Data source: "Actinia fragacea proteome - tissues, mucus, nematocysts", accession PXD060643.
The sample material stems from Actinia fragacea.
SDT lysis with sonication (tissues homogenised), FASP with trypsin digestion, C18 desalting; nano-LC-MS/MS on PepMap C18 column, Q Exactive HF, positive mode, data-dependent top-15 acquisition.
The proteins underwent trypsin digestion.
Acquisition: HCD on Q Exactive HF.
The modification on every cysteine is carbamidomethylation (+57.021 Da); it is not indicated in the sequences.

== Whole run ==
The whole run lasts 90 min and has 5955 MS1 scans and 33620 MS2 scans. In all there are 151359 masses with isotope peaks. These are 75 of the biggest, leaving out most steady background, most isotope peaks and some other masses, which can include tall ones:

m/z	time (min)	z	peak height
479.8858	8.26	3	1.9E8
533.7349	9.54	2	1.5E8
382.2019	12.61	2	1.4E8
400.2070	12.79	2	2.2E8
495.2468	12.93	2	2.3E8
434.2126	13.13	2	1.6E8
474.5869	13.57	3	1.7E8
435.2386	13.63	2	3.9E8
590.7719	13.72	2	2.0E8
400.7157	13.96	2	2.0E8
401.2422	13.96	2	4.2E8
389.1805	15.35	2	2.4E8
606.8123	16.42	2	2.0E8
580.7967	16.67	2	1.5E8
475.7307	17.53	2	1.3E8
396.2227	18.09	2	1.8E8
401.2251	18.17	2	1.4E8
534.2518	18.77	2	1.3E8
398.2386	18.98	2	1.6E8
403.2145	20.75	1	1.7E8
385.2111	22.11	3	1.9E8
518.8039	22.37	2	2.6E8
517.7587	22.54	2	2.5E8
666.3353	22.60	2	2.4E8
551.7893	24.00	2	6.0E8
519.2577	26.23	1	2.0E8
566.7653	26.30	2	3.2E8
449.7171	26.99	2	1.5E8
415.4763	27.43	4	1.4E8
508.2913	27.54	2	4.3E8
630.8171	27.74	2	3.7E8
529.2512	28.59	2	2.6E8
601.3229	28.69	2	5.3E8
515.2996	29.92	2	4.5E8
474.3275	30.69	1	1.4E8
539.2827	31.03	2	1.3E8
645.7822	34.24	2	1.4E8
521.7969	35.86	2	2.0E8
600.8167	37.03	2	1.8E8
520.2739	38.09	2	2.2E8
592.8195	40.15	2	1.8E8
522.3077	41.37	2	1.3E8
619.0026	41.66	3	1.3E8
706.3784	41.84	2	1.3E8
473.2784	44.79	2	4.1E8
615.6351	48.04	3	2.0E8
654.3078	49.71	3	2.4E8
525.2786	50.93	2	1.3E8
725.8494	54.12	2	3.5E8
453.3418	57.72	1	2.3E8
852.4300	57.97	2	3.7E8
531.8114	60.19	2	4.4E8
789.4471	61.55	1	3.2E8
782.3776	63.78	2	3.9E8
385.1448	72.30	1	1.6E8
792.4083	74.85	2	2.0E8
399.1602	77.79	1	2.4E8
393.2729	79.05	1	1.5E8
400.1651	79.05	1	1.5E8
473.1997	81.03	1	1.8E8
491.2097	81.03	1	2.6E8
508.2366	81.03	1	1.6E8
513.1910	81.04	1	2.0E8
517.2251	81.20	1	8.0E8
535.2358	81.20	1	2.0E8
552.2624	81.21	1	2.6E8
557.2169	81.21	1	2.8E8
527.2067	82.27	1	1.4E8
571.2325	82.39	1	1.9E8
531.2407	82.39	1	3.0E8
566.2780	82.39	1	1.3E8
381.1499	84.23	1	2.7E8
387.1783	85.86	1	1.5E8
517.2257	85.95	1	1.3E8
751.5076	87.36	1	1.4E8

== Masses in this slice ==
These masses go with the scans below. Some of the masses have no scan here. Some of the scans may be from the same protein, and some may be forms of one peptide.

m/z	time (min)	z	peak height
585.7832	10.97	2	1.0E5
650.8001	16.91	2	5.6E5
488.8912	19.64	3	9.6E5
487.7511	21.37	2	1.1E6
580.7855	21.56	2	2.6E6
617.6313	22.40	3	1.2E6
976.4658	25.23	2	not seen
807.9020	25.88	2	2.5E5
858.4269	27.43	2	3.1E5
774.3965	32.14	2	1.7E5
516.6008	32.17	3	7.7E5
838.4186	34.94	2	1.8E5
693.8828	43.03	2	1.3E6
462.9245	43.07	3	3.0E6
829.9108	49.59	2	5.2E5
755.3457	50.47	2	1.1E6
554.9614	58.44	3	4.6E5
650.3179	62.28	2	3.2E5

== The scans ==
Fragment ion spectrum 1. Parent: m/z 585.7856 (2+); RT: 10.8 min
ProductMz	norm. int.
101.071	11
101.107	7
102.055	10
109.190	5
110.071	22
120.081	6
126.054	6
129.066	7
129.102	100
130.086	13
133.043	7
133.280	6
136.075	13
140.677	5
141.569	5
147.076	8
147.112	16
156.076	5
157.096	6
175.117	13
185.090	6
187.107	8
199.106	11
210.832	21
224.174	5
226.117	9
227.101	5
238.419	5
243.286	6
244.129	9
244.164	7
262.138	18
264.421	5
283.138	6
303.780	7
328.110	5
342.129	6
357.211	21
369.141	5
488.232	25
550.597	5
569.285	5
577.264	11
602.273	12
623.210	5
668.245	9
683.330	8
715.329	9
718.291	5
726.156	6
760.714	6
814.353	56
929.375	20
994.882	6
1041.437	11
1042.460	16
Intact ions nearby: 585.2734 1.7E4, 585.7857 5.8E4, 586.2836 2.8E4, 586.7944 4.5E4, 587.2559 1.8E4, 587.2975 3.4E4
Annotated peaks: [(147.11, "y1 +K"), (262.14, "y2 +D"), (488.23, "y4 +PE"), (602.27, "y5 +N"), (814.35, "y7 +PD"), (929.38, "y8 +D"), (1042.46, "y9 +L"), (357.21, "b3 +KLD"), (569.29, "b5 +PD"), (683.33, "b6 +N"), (129.10, "y1-H2O"), (130.09, "y1-NH3"), (244.13, "y2-H2O"), (224.17, "b2-H2O"), (101.11, "a1"), (577.26, "prec-NH3^2"), (328.11, "int. DPD"), (342.13, "int. PED"), (668.25, "int. PDNPED"), (102.06, "imm. E")]
Candidates, best first:
#1 KLDPDNPEDK, 0.99

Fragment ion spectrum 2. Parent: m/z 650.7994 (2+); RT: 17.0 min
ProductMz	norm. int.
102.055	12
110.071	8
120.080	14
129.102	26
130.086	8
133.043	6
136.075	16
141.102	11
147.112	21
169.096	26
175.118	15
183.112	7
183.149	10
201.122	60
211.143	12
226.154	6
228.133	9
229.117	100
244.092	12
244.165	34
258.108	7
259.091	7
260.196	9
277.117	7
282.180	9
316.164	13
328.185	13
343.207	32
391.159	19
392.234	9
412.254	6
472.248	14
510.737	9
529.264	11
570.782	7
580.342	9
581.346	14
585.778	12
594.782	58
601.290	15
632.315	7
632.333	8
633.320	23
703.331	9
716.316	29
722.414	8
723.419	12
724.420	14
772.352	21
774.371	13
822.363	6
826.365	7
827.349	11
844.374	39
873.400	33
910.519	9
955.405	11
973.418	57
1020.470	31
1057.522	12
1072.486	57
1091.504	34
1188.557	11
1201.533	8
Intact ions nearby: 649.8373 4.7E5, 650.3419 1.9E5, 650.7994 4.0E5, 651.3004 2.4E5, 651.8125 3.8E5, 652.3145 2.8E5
Annotated peaks: [(175.12, "y1 +R"), (343.21, "y3 +PA"), (472.25, "y4 +E"), (601.29, "y5 +E"), (716.32, "y6 +D"), (844.37, "y7 +Q"), (973.42, "y8 +E"), (1072.49, "y9 +V"), (1201.53, "y10 +E"), (229.12, "b2 +VE"), (328.19, "b3 +V"), (826.37, "y7-H2O"), (827.35, "y7-NH3"), (955.41, "y8-H2O"), (201.12, "a2"), (141.10, "int. PA-CO"), (169.10, "int. PA"), (244.09, "int. QD"), (258.11, "int. EQ"), (259.09, "int. EE"), (102.06, "imm. E")]
Candidates, best first:
#1 VEVEQDEEPAR, 0.99

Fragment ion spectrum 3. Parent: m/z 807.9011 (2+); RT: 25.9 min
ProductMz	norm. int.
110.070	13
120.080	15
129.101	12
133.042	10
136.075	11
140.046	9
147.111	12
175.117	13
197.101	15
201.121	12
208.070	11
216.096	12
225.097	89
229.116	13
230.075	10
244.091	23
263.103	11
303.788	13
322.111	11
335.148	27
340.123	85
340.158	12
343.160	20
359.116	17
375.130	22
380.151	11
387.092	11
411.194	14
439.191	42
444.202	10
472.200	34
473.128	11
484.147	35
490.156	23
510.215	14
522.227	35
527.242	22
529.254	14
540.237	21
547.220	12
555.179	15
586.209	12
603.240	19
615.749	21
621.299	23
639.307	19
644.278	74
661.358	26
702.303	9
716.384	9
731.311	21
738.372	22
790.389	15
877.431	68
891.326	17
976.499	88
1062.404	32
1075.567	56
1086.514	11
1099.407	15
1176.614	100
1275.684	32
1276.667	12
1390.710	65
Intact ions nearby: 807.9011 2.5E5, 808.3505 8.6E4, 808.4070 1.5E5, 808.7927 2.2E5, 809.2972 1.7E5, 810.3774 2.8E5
Annotated peaks: [(175.12, "y1 +R"), (661.36, "y7"), (877.43, "y9 +SE"), (976.50, "y10 +V"), (1075.57, "y11 +V"), (1176.61, "y12 +T"), (1275.68, "y13 +V"), (1390.71, "y14 +D"), (225.10, "b2 +SH"), (340.12, "b3 +D"), (439.19, "b4 +V"), (540.24, "b5 +T"), (639.31, "b6 +V"), (738.37, "b7 +V"), (322.11, "b3-H2O"), (522.23, "b5-H2O"), (621.30, "b6-H2O"), (197.10, "a2"), (411.19, "a4"), (201.12, "int. VT"), (110.07, "imm. H")]
Candidates, best first:
#1 SHDVTVVSEGVATASR, 0.99

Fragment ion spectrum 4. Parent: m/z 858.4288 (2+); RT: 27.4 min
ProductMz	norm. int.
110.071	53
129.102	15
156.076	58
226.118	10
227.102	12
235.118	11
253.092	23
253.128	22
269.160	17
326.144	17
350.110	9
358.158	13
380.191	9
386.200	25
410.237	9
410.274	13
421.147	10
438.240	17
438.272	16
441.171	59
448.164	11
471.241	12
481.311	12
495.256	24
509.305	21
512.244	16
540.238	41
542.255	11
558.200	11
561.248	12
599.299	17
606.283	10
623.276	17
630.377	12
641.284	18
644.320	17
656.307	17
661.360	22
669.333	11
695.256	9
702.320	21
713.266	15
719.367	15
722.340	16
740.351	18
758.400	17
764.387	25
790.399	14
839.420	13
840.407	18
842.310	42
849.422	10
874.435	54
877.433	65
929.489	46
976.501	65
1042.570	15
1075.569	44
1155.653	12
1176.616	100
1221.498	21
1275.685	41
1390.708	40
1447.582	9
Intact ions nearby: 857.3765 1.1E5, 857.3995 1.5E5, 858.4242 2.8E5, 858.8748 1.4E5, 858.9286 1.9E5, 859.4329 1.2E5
Annotated peaks: no ion series assigned
Candidates, best first: not identified

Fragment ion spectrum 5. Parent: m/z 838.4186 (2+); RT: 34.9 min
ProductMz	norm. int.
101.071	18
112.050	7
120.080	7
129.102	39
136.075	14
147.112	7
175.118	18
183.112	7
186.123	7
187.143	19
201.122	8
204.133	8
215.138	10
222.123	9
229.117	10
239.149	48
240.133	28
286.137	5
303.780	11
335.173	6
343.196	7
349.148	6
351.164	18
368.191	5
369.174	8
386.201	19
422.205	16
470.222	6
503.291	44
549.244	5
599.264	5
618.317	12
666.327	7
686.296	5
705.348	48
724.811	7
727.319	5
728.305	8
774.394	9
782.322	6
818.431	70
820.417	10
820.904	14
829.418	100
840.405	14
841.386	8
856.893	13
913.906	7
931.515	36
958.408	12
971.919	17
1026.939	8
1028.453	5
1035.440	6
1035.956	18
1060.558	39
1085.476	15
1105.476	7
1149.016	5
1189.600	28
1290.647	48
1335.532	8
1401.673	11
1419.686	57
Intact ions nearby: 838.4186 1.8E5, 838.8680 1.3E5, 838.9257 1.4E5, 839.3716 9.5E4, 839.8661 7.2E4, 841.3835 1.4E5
Annotated peaks: [(175.12, "y1 +R"), (503.29, "y5"), (618.32, "y6 +D"), (705.35, "y7 +S"), (818.43, "y8 +L"), (931.52, "y9 +I"), (1060.56, "y10 +E"), (1189.60, "y11 +E"), (1290.65, "y12 +T"), (1419.69, "y13 +E"), (774.39, "y14^2 +K"), (386.20, "b3 +QKE"), (1401.67, "y13-H2O"), (239.15, "b2-H2O"), (240.13, "b2-NH3"), (368.19, "b3-H2O"), (369.17, "b3-NH3"), (470.22, "b4-NH3"), (599.26, "b5-NH3"), (727.32, "b6-H2O"), (728.31, "b6-NH3"), (840.41, "b7-H2O"), (841.39, "b7-NH3"), (101.07, "a1"), (829.42, "prec-H2O^2"), (183.11, "int. LS-H2O"), (201.12, "int. LS")]
Candidates, best first:
#1 QKETEEILSDSGLAR, 0.90

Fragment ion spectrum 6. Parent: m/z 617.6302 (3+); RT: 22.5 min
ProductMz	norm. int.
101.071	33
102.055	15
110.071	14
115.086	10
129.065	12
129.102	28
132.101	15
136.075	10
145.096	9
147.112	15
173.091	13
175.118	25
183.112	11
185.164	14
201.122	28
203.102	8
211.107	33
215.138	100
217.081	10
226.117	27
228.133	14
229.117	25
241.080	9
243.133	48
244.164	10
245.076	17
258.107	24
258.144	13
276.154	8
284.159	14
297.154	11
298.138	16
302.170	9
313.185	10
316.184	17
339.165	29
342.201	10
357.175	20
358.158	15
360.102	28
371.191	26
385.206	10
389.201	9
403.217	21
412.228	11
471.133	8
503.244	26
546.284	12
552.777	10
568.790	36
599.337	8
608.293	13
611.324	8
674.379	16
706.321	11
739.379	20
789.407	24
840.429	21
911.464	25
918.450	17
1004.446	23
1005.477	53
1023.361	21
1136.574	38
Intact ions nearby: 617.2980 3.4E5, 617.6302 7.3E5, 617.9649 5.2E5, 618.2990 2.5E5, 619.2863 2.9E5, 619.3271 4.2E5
Annotated peaks: [(147.11, "y1 +K"), (412.23, "y3 +HQ"), (611.32, "y5 +AQ"), (739.38, "y7 +GA"), (840.43, "y8 +T"), (911.46, "y9 +A"), (1136.57, "y11 +PQ"), (568.79, "y11^2"), (243.13, "b2 +IE"), (358.16, "b3 +D"), (129.10, "y1-H2O"), (258.14, "y2-NH3"), (215.14, "a2"), (297.15, "int. PQA"), (360.10, "int. DED"), (101.07, "imm. Q"), (102.06, "imm. E"), (110.07, "imm. H")]
Candidates, best first:
#1 IEDEDLPQATGAAQHQK, 0.99

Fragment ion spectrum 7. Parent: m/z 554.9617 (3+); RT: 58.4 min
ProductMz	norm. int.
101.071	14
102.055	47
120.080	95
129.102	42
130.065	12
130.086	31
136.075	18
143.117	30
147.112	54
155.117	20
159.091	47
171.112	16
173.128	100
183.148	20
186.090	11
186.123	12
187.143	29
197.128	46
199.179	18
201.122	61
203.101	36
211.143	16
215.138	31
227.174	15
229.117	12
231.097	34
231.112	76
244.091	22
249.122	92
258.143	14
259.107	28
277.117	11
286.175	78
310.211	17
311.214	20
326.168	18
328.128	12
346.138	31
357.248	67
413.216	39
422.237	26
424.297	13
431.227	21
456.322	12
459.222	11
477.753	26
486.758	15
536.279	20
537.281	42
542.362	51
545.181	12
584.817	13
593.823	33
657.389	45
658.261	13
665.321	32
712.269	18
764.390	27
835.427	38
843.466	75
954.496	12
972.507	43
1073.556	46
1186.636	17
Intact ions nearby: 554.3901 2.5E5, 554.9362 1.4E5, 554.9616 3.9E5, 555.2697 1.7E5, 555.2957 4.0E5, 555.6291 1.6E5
Annotated peaks: [(147.11, "y1 +K"), (357.25, "y3 +PI"), (542.36, "y5 +GK"), (657.39, "y6 +D"), (843.47, "y7 +W"), (422.24, "y7^2"), (972.51, "y8 +E"), (486.76, "y8^2"), (1073.56, "y9 +T"), (537.28, "y9^2"), (1186.64, "y10 +L"), (593.82, "y10^2"), (277.12, "b2 +EF"), (129.10, "y1-H2O"), (130.09, "y1-NH3"), (954.50, "y8-H2O"), (477.75, "y8-H2O^2"), (584.82, "y10-H2O^2"), (259.11, "b2-H2O"), (346.14, "b3-H2O"), (459.22, "b4-H2O"), (102.06, "a1"), (249.12, "a2"), (173.13, "int. SI-CO"), (183.15, "int. PI-CO"), (186.12, "int. GK"), (187.14, "int. LT-CO"), (197.13, "int. LT-H2O"), (199.18, "int. IL-CO"), (201.12, "int. SI"), (203.10, "int. TE-CO"), (211.14, "int. PI"), (215.14, "int. LT"), (227.17, "int. IL"), (231.10, "int. TE"), (120.08, "imm. F"), (159.09, "imm. W")]
Candidates, best first:
#1 EFSILTEWDGKPIK, 0.99

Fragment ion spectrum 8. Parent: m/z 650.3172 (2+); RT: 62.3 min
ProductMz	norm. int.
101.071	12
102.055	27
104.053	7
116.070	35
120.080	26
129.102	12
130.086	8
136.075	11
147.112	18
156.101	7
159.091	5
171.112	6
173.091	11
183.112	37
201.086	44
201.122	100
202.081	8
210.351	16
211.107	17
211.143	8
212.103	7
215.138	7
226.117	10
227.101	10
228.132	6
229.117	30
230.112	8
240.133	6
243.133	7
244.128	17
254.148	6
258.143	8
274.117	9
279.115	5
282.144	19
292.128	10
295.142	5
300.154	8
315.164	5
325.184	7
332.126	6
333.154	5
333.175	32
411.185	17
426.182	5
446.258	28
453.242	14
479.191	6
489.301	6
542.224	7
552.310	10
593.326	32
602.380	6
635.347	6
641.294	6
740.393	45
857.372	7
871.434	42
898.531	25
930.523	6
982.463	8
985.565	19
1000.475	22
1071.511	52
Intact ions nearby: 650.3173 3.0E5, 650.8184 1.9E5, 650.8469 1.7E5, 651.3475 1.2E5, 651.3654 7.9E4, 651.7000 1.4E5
Annotated peaks: [(147.11, "y1 +K"), (333.18, "y3 +GE"), (446.26, "y4 +L"), (593.33, "y5 +F"), (740.39, "y6 +F"), (871.43, "y7 +M"), (1000.48, "y8 +E"), (1071.51, "y9 +A"), (229.12, "b2 +EV"), (300.15, "b3 +A"), (129.10, "y1-H2O"), (130.09, "y1-NH3"), (258.14, "y2-H2O"), (315.16, "y3-H2O"), (982.46, "y8-H2O"), (211.11, "b2-H2O"), (282.14, "b3-H2O"), (411.19, "b4-H2O"), (542.22, "b5-H2O"), (102.06, "a1"), (201.12, "a2"), (171.11, "int. VA"), (173.09, "int. AE-CO"), (201.09, "int. AE"), (279.12, "int. MF"), (295.14, "int. FF"), (332.13, "int. AEM"), (426.18, "int. MFF"), (479.19, "int. AEMF"), (104.05, "imm. M"), (120.08, "imm. F")]
Candidates, best first:
#1 EVAEMFFLGEK, 0.99

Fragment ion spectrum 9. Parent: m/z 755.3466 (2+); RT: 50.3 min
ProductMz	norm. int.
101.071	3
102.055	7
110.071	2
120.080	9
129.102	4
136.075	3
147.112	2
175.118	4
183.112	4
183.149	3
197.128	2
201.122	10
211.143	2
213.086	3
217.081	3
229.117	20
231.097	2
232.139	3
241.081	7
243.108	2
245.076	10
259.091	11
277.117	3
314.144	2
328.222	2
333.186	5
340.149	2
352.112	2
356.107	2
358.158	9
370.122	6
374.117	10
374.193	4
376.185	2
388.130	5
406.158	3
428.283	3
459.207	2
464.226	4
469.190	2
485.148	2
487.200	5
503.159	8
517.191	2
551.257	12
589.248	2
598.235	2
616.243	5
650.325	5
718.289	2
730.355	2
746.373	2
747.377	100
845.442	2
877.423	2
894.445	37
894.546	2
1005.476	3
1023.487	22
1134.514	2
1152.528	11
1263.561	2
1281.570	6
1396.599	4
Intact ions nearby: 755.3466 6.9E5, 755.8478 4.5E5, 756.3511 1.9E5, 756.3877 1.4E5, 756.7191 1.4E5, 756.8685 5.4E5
Annotated peaks: [(175.12, "y1 +R"), (232.14, "y2 +G"), (333.19, "y3 +T"), (464.23, "y4 +M"), (551.26, "y5 +S"), (650.33, "y6 +V"), (747.38, "y7 +P"), (374.19, "y7^2"), (894.45, "y8 +F"), (1023.49, "y9 +E"), (1152.53, "y10 +E"), (1281.57, "y11 +E"), (1396.60, "y12 +D"), (229.12, "b2 +LD"), (358.16, "b3 +E"), (487.20, "b4 +E"), (616.24, "b5 +E"), (730.36, "y7-NH3"), (877.42, "y8-NH3"), (1005.48, "y9-H2O"), (1134.51, "y10-H2O"), (1263.56, "y11-H2O"), (340.15, "b3-H2O"), (469.19, "b4-H2O"), (598.24, "b5-H2O"), (201.12, "a2"), (459.21, "a4"), (197.13, "int. PV"), (217.08, "int. DE-CO"), (231.10, "int. EE-CO"), (241.08, "int. EE-H2O"), (245.08, "int. DE"), (259.09, "int. EE"), (277.12, "int. EF"), (356.11, "int. DEE-H2O"), (370.12, "int. EEE-H2O"), (374.12, "int. DEE"), (388.13, "int. EEE"), (406.16, "int. EEF"), (503.16, "int. DEEE"), (102.06, "imm. E"), (120.08, "imm. F")]
Candidates, best first:
#1 LDEEEFPVSMTGR, 0.99

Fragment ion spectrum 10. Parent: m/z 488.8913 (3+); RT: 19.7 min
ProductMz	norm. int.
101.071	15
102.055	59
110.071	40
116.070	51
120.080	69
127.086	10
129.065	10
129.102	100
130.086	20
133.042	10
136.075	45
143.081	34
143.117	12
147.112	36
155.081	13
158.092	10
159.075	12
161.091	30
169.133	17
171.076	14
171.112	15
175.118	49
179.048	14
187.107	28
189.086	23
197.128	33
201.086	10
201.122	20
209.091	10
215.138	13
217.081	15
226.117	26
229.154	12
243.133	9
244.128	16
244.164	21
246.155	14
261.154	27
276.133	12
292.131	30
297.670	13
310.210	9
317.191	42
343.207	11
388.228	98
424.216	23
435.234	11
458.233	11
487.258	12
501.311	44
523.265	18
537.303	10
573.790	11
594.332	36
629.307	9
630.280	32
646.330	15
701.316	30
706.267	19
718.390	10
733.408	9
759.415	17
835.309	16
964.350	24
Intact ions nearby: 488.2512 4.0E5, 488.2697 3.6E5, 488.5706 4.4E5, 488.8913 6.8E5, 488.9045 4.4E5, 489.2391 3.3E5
Annotated peaks: [(175.12, "y1 +R"), (246.16, "y2 +A"), (317.19, "y3 +A"), (388.23, "y4 +A"), (501.31, "y5 +L"), (706.27, "b6"), (835.31, "b7 +E"), (964.35, "b8 +E"), (158.09, "y1-NH3"), (102.06, "imm. E")]
Candidates, best first:
#1 KTMDDDEELAAAR, 0.99

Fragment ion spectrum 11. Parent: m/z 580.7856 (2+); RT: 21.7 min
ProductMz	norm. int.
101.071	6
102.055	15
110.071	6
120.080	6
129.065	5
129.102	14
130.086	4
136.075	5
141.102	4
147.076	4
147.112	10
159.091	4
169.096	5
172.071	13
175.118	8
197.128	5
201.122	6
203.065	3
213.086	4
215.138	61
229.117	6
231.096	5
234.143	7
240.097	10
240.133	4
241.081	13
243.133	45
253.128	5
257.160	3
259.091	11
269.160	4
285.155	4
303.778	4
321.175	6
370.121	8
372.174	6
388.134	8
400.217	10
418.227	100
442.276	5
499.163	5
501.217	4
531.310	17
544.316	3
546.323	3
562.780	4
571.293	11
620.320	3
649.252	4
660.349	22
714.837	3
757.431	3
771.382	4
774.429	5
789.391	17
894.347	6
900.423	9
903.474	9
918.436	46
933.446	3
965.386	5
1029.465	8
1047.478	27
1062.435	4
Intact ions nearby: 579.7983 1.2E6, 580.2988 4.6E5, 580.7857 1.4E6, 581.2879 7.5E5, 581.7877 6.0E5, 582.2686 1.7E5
Annotated peaks: [(147.11, "y1 +K"), (234.14, "y2 +S"), (321.18, "y3 +S"), (418.23, "y4 +P"), (531.31, "y5 +L"), (660.35, "y6 +E"), (789.39, "y7 +E"), (918.44, "y8 +E"), (1047.48, "y9 +E"), (243.13, "b2 +IE"), (372.17, "b3 +E"), (501.22, "b4 +E"), (129.10, "y1-H2O"), (130.09, "y1-NH3"), (400.22, "y4-H2O"), (771.38, "y7-H2O"), (900.42, "y8-H2O"), (1029.47, "y9-H2O"), (215.14, "a2"), (231.10, "int. EE-CO"), (241.08, "int. EE-H2O"), (259.09, "int. EE"), (370.12, "int. EEE-H2O"), (388.13, "int. EEE"), (102.06, "imm. E")]
Candidates, best first:
#1 IEEEELPSSK, 0.99

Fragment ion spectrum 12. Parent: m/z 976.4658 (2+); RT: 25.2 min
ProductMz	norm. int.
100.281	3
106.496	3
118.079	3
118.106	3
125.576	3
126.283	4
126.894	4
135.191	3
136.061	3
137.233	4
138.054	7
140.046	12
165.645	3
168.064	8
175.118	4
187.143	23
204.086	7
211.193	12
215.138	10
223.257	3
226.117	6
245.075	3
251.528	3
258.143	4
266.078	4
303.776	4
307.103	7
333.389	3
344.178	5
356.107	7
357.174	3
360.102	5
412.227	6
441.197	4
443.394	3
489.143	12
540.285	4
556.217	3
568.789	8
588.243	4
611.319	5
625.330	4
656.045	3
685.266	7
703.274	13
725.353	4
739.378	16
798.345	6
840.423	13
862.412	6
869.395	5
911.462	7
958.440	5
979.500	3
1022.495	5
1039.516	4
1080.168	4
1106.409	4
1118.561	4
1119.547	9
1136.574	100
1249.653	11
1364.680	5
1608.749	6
Compared with scan 6, this peptide measures about 101.05 Da heavier. The peaks in common include that scan's y3, y5, y7, y8, y9, y11 and y11^2. Shifted by that mass: that scan's b2 to 344.18 (b3 here).
Annotated peaks: [(412.23, "y3 +HQK"), (540.29, "y4 +Q"), (611.32, "y5 +A"), (739.38, "y7 +GA"), (840.42, "y8 +T"), (911.46, "y9 +A"), (1039.52, "y10 +Q"), (1136.57, "y11 +P"), (568.79, "y11^2"), (1249.65, "y12 +L"), (625.33, "y12^2"), (1364.68, "y13 +D"), (1608.75, "y15 +DE"), (869.40, "y16^2 +E"), (215.14, "b2 +TI"), (344.18, "b3 +E"), (588.24, "b5 +DE"), (703.27, "b6 +D"), (258.14, "y2-NH3"), (1022.50, "y10-NH3"), (1118.56, "y11-H2O"), (1119.55, "y11-NH3"), (441.20, "b4-H2O"), (685.27, "b6-H2O"), (798.35, "b7-H2O"), (187.14, "a2"), (226.12, "int. PQ"), (245.08, "int. ED"), (360.10, "int. DED"), (489.14, "int. EDED")]
Candidates, best first:
#1 TIEDEDLPQATGAAQHQK, 0.99

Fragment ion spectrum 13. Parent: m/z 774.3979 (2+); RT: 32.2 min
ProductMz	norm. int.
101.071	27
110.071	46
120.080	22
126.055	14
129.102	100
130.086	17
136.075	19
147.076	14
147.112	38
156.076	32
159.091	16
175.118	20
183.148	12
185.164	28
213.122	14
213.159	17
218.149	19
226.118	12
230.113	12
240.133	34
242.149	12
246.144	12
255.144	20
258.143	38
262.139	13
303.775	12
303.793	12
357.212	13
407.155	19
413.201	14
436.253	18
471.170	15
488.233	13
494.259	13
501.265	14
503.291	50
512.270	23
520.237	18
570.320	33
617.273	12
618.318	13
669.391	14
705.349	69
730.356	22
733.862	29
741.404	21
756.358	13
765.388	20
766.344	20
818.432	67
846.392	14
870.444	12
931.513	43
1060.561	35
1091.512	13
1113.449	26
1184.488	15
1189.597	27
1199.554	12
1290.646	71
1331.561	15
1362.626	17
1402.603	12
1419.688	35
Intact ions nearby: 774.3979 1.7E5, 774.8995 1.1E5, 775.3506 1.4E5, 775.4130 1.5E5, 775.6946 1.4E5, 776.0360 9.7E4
Compared with scan 5, this peptide measures about 128.04 Da lighter. The peaks in common include that scan's y6, y7, y8, y9, y10, y11, y12 and y13.
Annotated peaks: [(175.12, "y1 +R"), (503.29, "y5"), (618.32, "y6 +D"), (705.35, "y7 +S"), (818.43, "y8 +L"), (931.51, "y9 +I"), (1060.56, "y10 +E"), (1189.60, "y11 +E"), (1290.65, "y12 +T"), (1419.69, "y13 +E"), (258.14, "b2 +KE"), (488.23, "b4 +TE"), (617.27, "b5 +E"), (730.36, "b6 +I"), (240.13, "b2-H2O"), (765.39, "prec-H2O^2"), (242.15, "int. GLA")]
Candidates, best first:
#1 KETEEILSDSGLAR, 0.99

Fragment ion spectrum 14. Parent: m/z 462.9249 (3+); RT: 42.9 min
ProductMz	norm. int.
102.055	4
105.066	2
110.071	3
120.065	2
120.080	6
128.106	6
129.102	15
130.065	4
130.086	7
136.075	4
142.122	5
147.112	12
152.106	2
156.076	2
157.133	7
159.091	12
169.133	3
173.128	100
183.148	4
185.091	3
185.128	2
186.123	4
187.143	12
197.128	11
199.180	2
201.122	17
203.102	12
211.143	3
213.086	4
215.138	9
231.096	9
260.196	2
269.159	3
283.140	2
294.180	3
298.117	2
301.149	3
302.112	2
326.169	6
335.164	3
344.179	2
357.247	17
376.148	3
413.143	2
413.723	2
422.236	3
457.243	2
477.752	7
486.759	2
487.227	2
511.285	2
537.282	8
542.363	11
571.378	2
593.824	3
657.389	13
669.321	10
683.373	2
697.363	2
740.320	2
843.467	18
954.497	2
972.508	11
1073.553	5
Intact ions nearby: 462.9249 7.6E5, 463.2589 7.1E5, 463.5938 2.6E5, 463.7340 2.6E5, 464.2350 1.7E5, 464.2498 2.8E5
Relative to scan 7, this peptide measures about 276.11 Da lighter. Recurring here: that scan's y6, y7, y7^2, y8, y8^2, y9, y9^2 and y10^2.
Annotated peaks: [(147.11, "y1 +K"), (260.20, "y2 +I"), (357.25, "y3 +P"), (542.36, "y5 +GK"), (657.39, "y6 +D"), (843.47, "y7 +W"), (422.24, "y7^2"), (972.51, "y8 +E"), (486.76, "y8^2"), (1073.55, "y9 +T"), (537.28, "y9^2"), (593.82, "y10^2 +L"), (201.12, "b2 +SI"), (129.10, "y1-H2O"), (130.09, "y1-NH3"), (413.72, "y7-NH3^2"), (954.50, "y8-H2O"), (477.75, "y8-H2O^2"), (173.13, "a2"), (457.24, "prec-NH3^3"), (183.15, "int. PI-CO"), (186.12, "int. GK"), (187.14, "int. LT-CO"), (197.13, "int. LT-H2O"), (203.10, "int. TE-CO"), (211.14, "int. PI"), (213.09, "int. TE-H2O"), (215.14, "int. LT"), (231.10, "int. TE"), (301.15, "int. DGK"), (302.11, "int. WD"), (326.17, "int. LTE-H2O"), (344.18, "int. LTE"), (487.23, "int. WDGK"), (102.06, "imm. E"), (159.09, "imm. W")]
Candidates, best first:
#1 SILTEWDGKPIK, 0.99

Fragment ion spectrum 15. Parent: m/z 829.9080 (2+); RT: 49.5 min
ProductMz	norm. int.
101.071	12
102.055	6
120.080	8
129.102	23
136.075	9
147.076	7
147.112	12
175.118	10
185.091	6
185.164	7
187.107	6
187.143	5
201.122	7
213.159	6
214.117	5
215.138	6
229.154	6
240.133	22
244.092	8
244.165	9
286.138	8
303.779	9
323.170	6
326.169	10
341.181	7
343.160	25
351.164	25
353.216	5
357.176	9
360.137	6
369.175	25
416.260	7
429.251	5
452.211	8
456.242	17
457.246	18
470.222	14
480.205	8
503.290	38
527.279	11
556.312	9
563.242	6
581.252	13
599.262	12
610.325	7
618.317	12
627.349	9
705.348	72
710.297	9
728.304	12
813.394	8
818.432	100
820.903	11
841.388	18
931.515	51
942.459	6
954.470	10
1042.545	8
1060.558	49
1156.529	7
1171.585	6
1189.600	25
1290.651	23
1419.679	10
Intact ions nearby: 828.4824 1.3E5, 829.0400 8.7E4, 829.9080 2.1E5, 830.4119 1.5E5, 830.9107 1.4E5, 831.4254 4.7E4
Compared with scan 5, the neutral mass is about 17.02 Da lighter. Shared peaks include that scan's y6, y7, y8, y9, y10, y11, y12 and y13. Shifted by that mass: scan 5's b3 to 369.18.
Annotated peaks: [(175.12, "y1 +R"), (416.26, "y4 +GLA"), (503.29, "y5 +S"), (618.32, "y6 +D"), (705.35, "y7 +S"), (818.43, "y8 +L"), (931.52, "y9 +I"), (1060.56, "y10 +E"), (1189.60, "y11 +E"), (1290.65, "y12 +T"), (1419.68, "y13 +E"), (240.13, "b2 +[Gln->pyro-Glu]-QK"), (369.18, "b3 +E"), (470.22, "b4 +T"), (599.26, "b5 +E"), (728.30, "b6 +E"), (841.39, "b7 +I"), (954.47, "b8 +L"), (1156.53, "b10 +SD"), (1042.55, "y10-H2O"), (1171.59, "y11-H2O"), (351.16, "b3-H2O"), (452.21, "b4-H2O"), (581.25, "b5-H2O"), (710.30, "b6-H2O"), (341.18, "a3"), (813.39, "a7"), (820.90, "prec-H2O^2"), (201.12, "int. LS"), (360.14, "int. ETE"), (101.07, "imm. Q"), (102.06, "imm. E")]
Candidates, best first:
#1 [Gln->pyro-Glu]-QKETEEILSDSGLAR, 0.90

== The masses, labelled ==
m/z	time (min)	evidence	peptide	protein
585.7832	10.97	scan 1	KLDPDNPEDK	Elongation factor 1-gamma (A0A6P8HTP2)
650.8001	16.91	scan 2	VEVEQDEEPAR	Xin actin-binding repeat-containing protein 2-like isoform X2 (A0A6P8H2I3)
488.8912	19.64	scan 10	KTMDDDEELAAAR	Xin actin-binding repeat-containing protein 2-like isoform X2 (A0A6P8H2I3)
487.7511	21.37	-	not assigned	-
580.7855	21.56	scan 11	IEEEELPSSK	Xin actin-binding repeat-containing protein 2-like isoform X2 (A0A6P8H2I3)
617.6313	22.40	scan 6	IEDEDLPQATGAAQHQK	Xin actin-binding repeat-containing protein 2-like isoform X2 (A0A6P8H2I3)
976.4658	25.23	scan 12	TIEDEDLPQATGAAQHQK	Xin actin-binding repeat-containing protein 2-like isoform X2 (A0A6P8H2I3)
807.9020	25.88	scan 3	SHDVTVVSEGVATASR	Xin actin-binding repeat-containing protein 2-like isoform X2 (A0A6P8H2I3)
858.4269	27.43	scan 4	not assigned	-
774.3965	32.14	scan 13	KETEEILSDSGLAR	Xin actin-binding repeat-containing protein 2-like isoform X2 (A0A6P8H2I3)
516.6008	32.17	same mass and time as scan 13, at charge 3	KETEEILSDSGLAR	Xin actin-binding repeat-containing protein 2-like isoform X2 (A0A6P8H2I3)
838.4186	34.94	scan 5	QKETEEILSDSGLAR	Xin actin-binding repeat-containing protein 2-like isoform X2 (A0A6P8H2I3)
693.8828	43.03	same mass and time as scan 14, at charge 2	SILTEWDGKPIK	Uncharacterized protein LOC116292208 isoform X1 (A0A6P8HRL9)
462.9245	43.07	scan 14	SILTEWDGKPIK	Uncharacterized protein LOC116292208 isoform X1 (A0A6P8HRL9)
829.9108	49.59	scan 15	[Gln->pyro-Glu]-QKETEEILSDSGLAR	Xin actin-binding repeat-containing protein 2-like isoform X2 (A0A6P8H2I3)
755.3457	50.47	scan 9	LDEEEFPVSMTGR	Xin actin-binding repeat-containing protein 2-like isoform X2 (A0A6P8H2I3)
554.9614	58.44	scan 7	EFSILTEWDGKPIK	Uncharacterized protein LOC116292208 isoform X1 (A0A6P8HRL9)
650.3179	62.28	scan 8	EVAEMFFLGEK	Uncharacterized protein LOC116292208 isoform X1 (A0A6P8HRL9)

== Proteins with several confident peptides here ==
- Scans 2, 3, 5, 6, 9, 10, 11, 12, 13 and 15: 9 peptides of Xin actin-binding repeat-containing protein 2-like isoform X2 (LOC116287130, A0A6P8H2I3, Actinia tenebrosa). These scans cover residues 79-94, 280-294, 474-483, 505-522, 633-645, 769-781 and 783-793 of its 838 residues.
- Scans 7, 8 and 14: 3 peptides of Uncharacterized protein LOC116292208 isoform X1 (LOC116292208, A0A6P8HRL9, Actinia tenebrosa). These scans cover residues 781-794 and 840-850 of its 972 residues.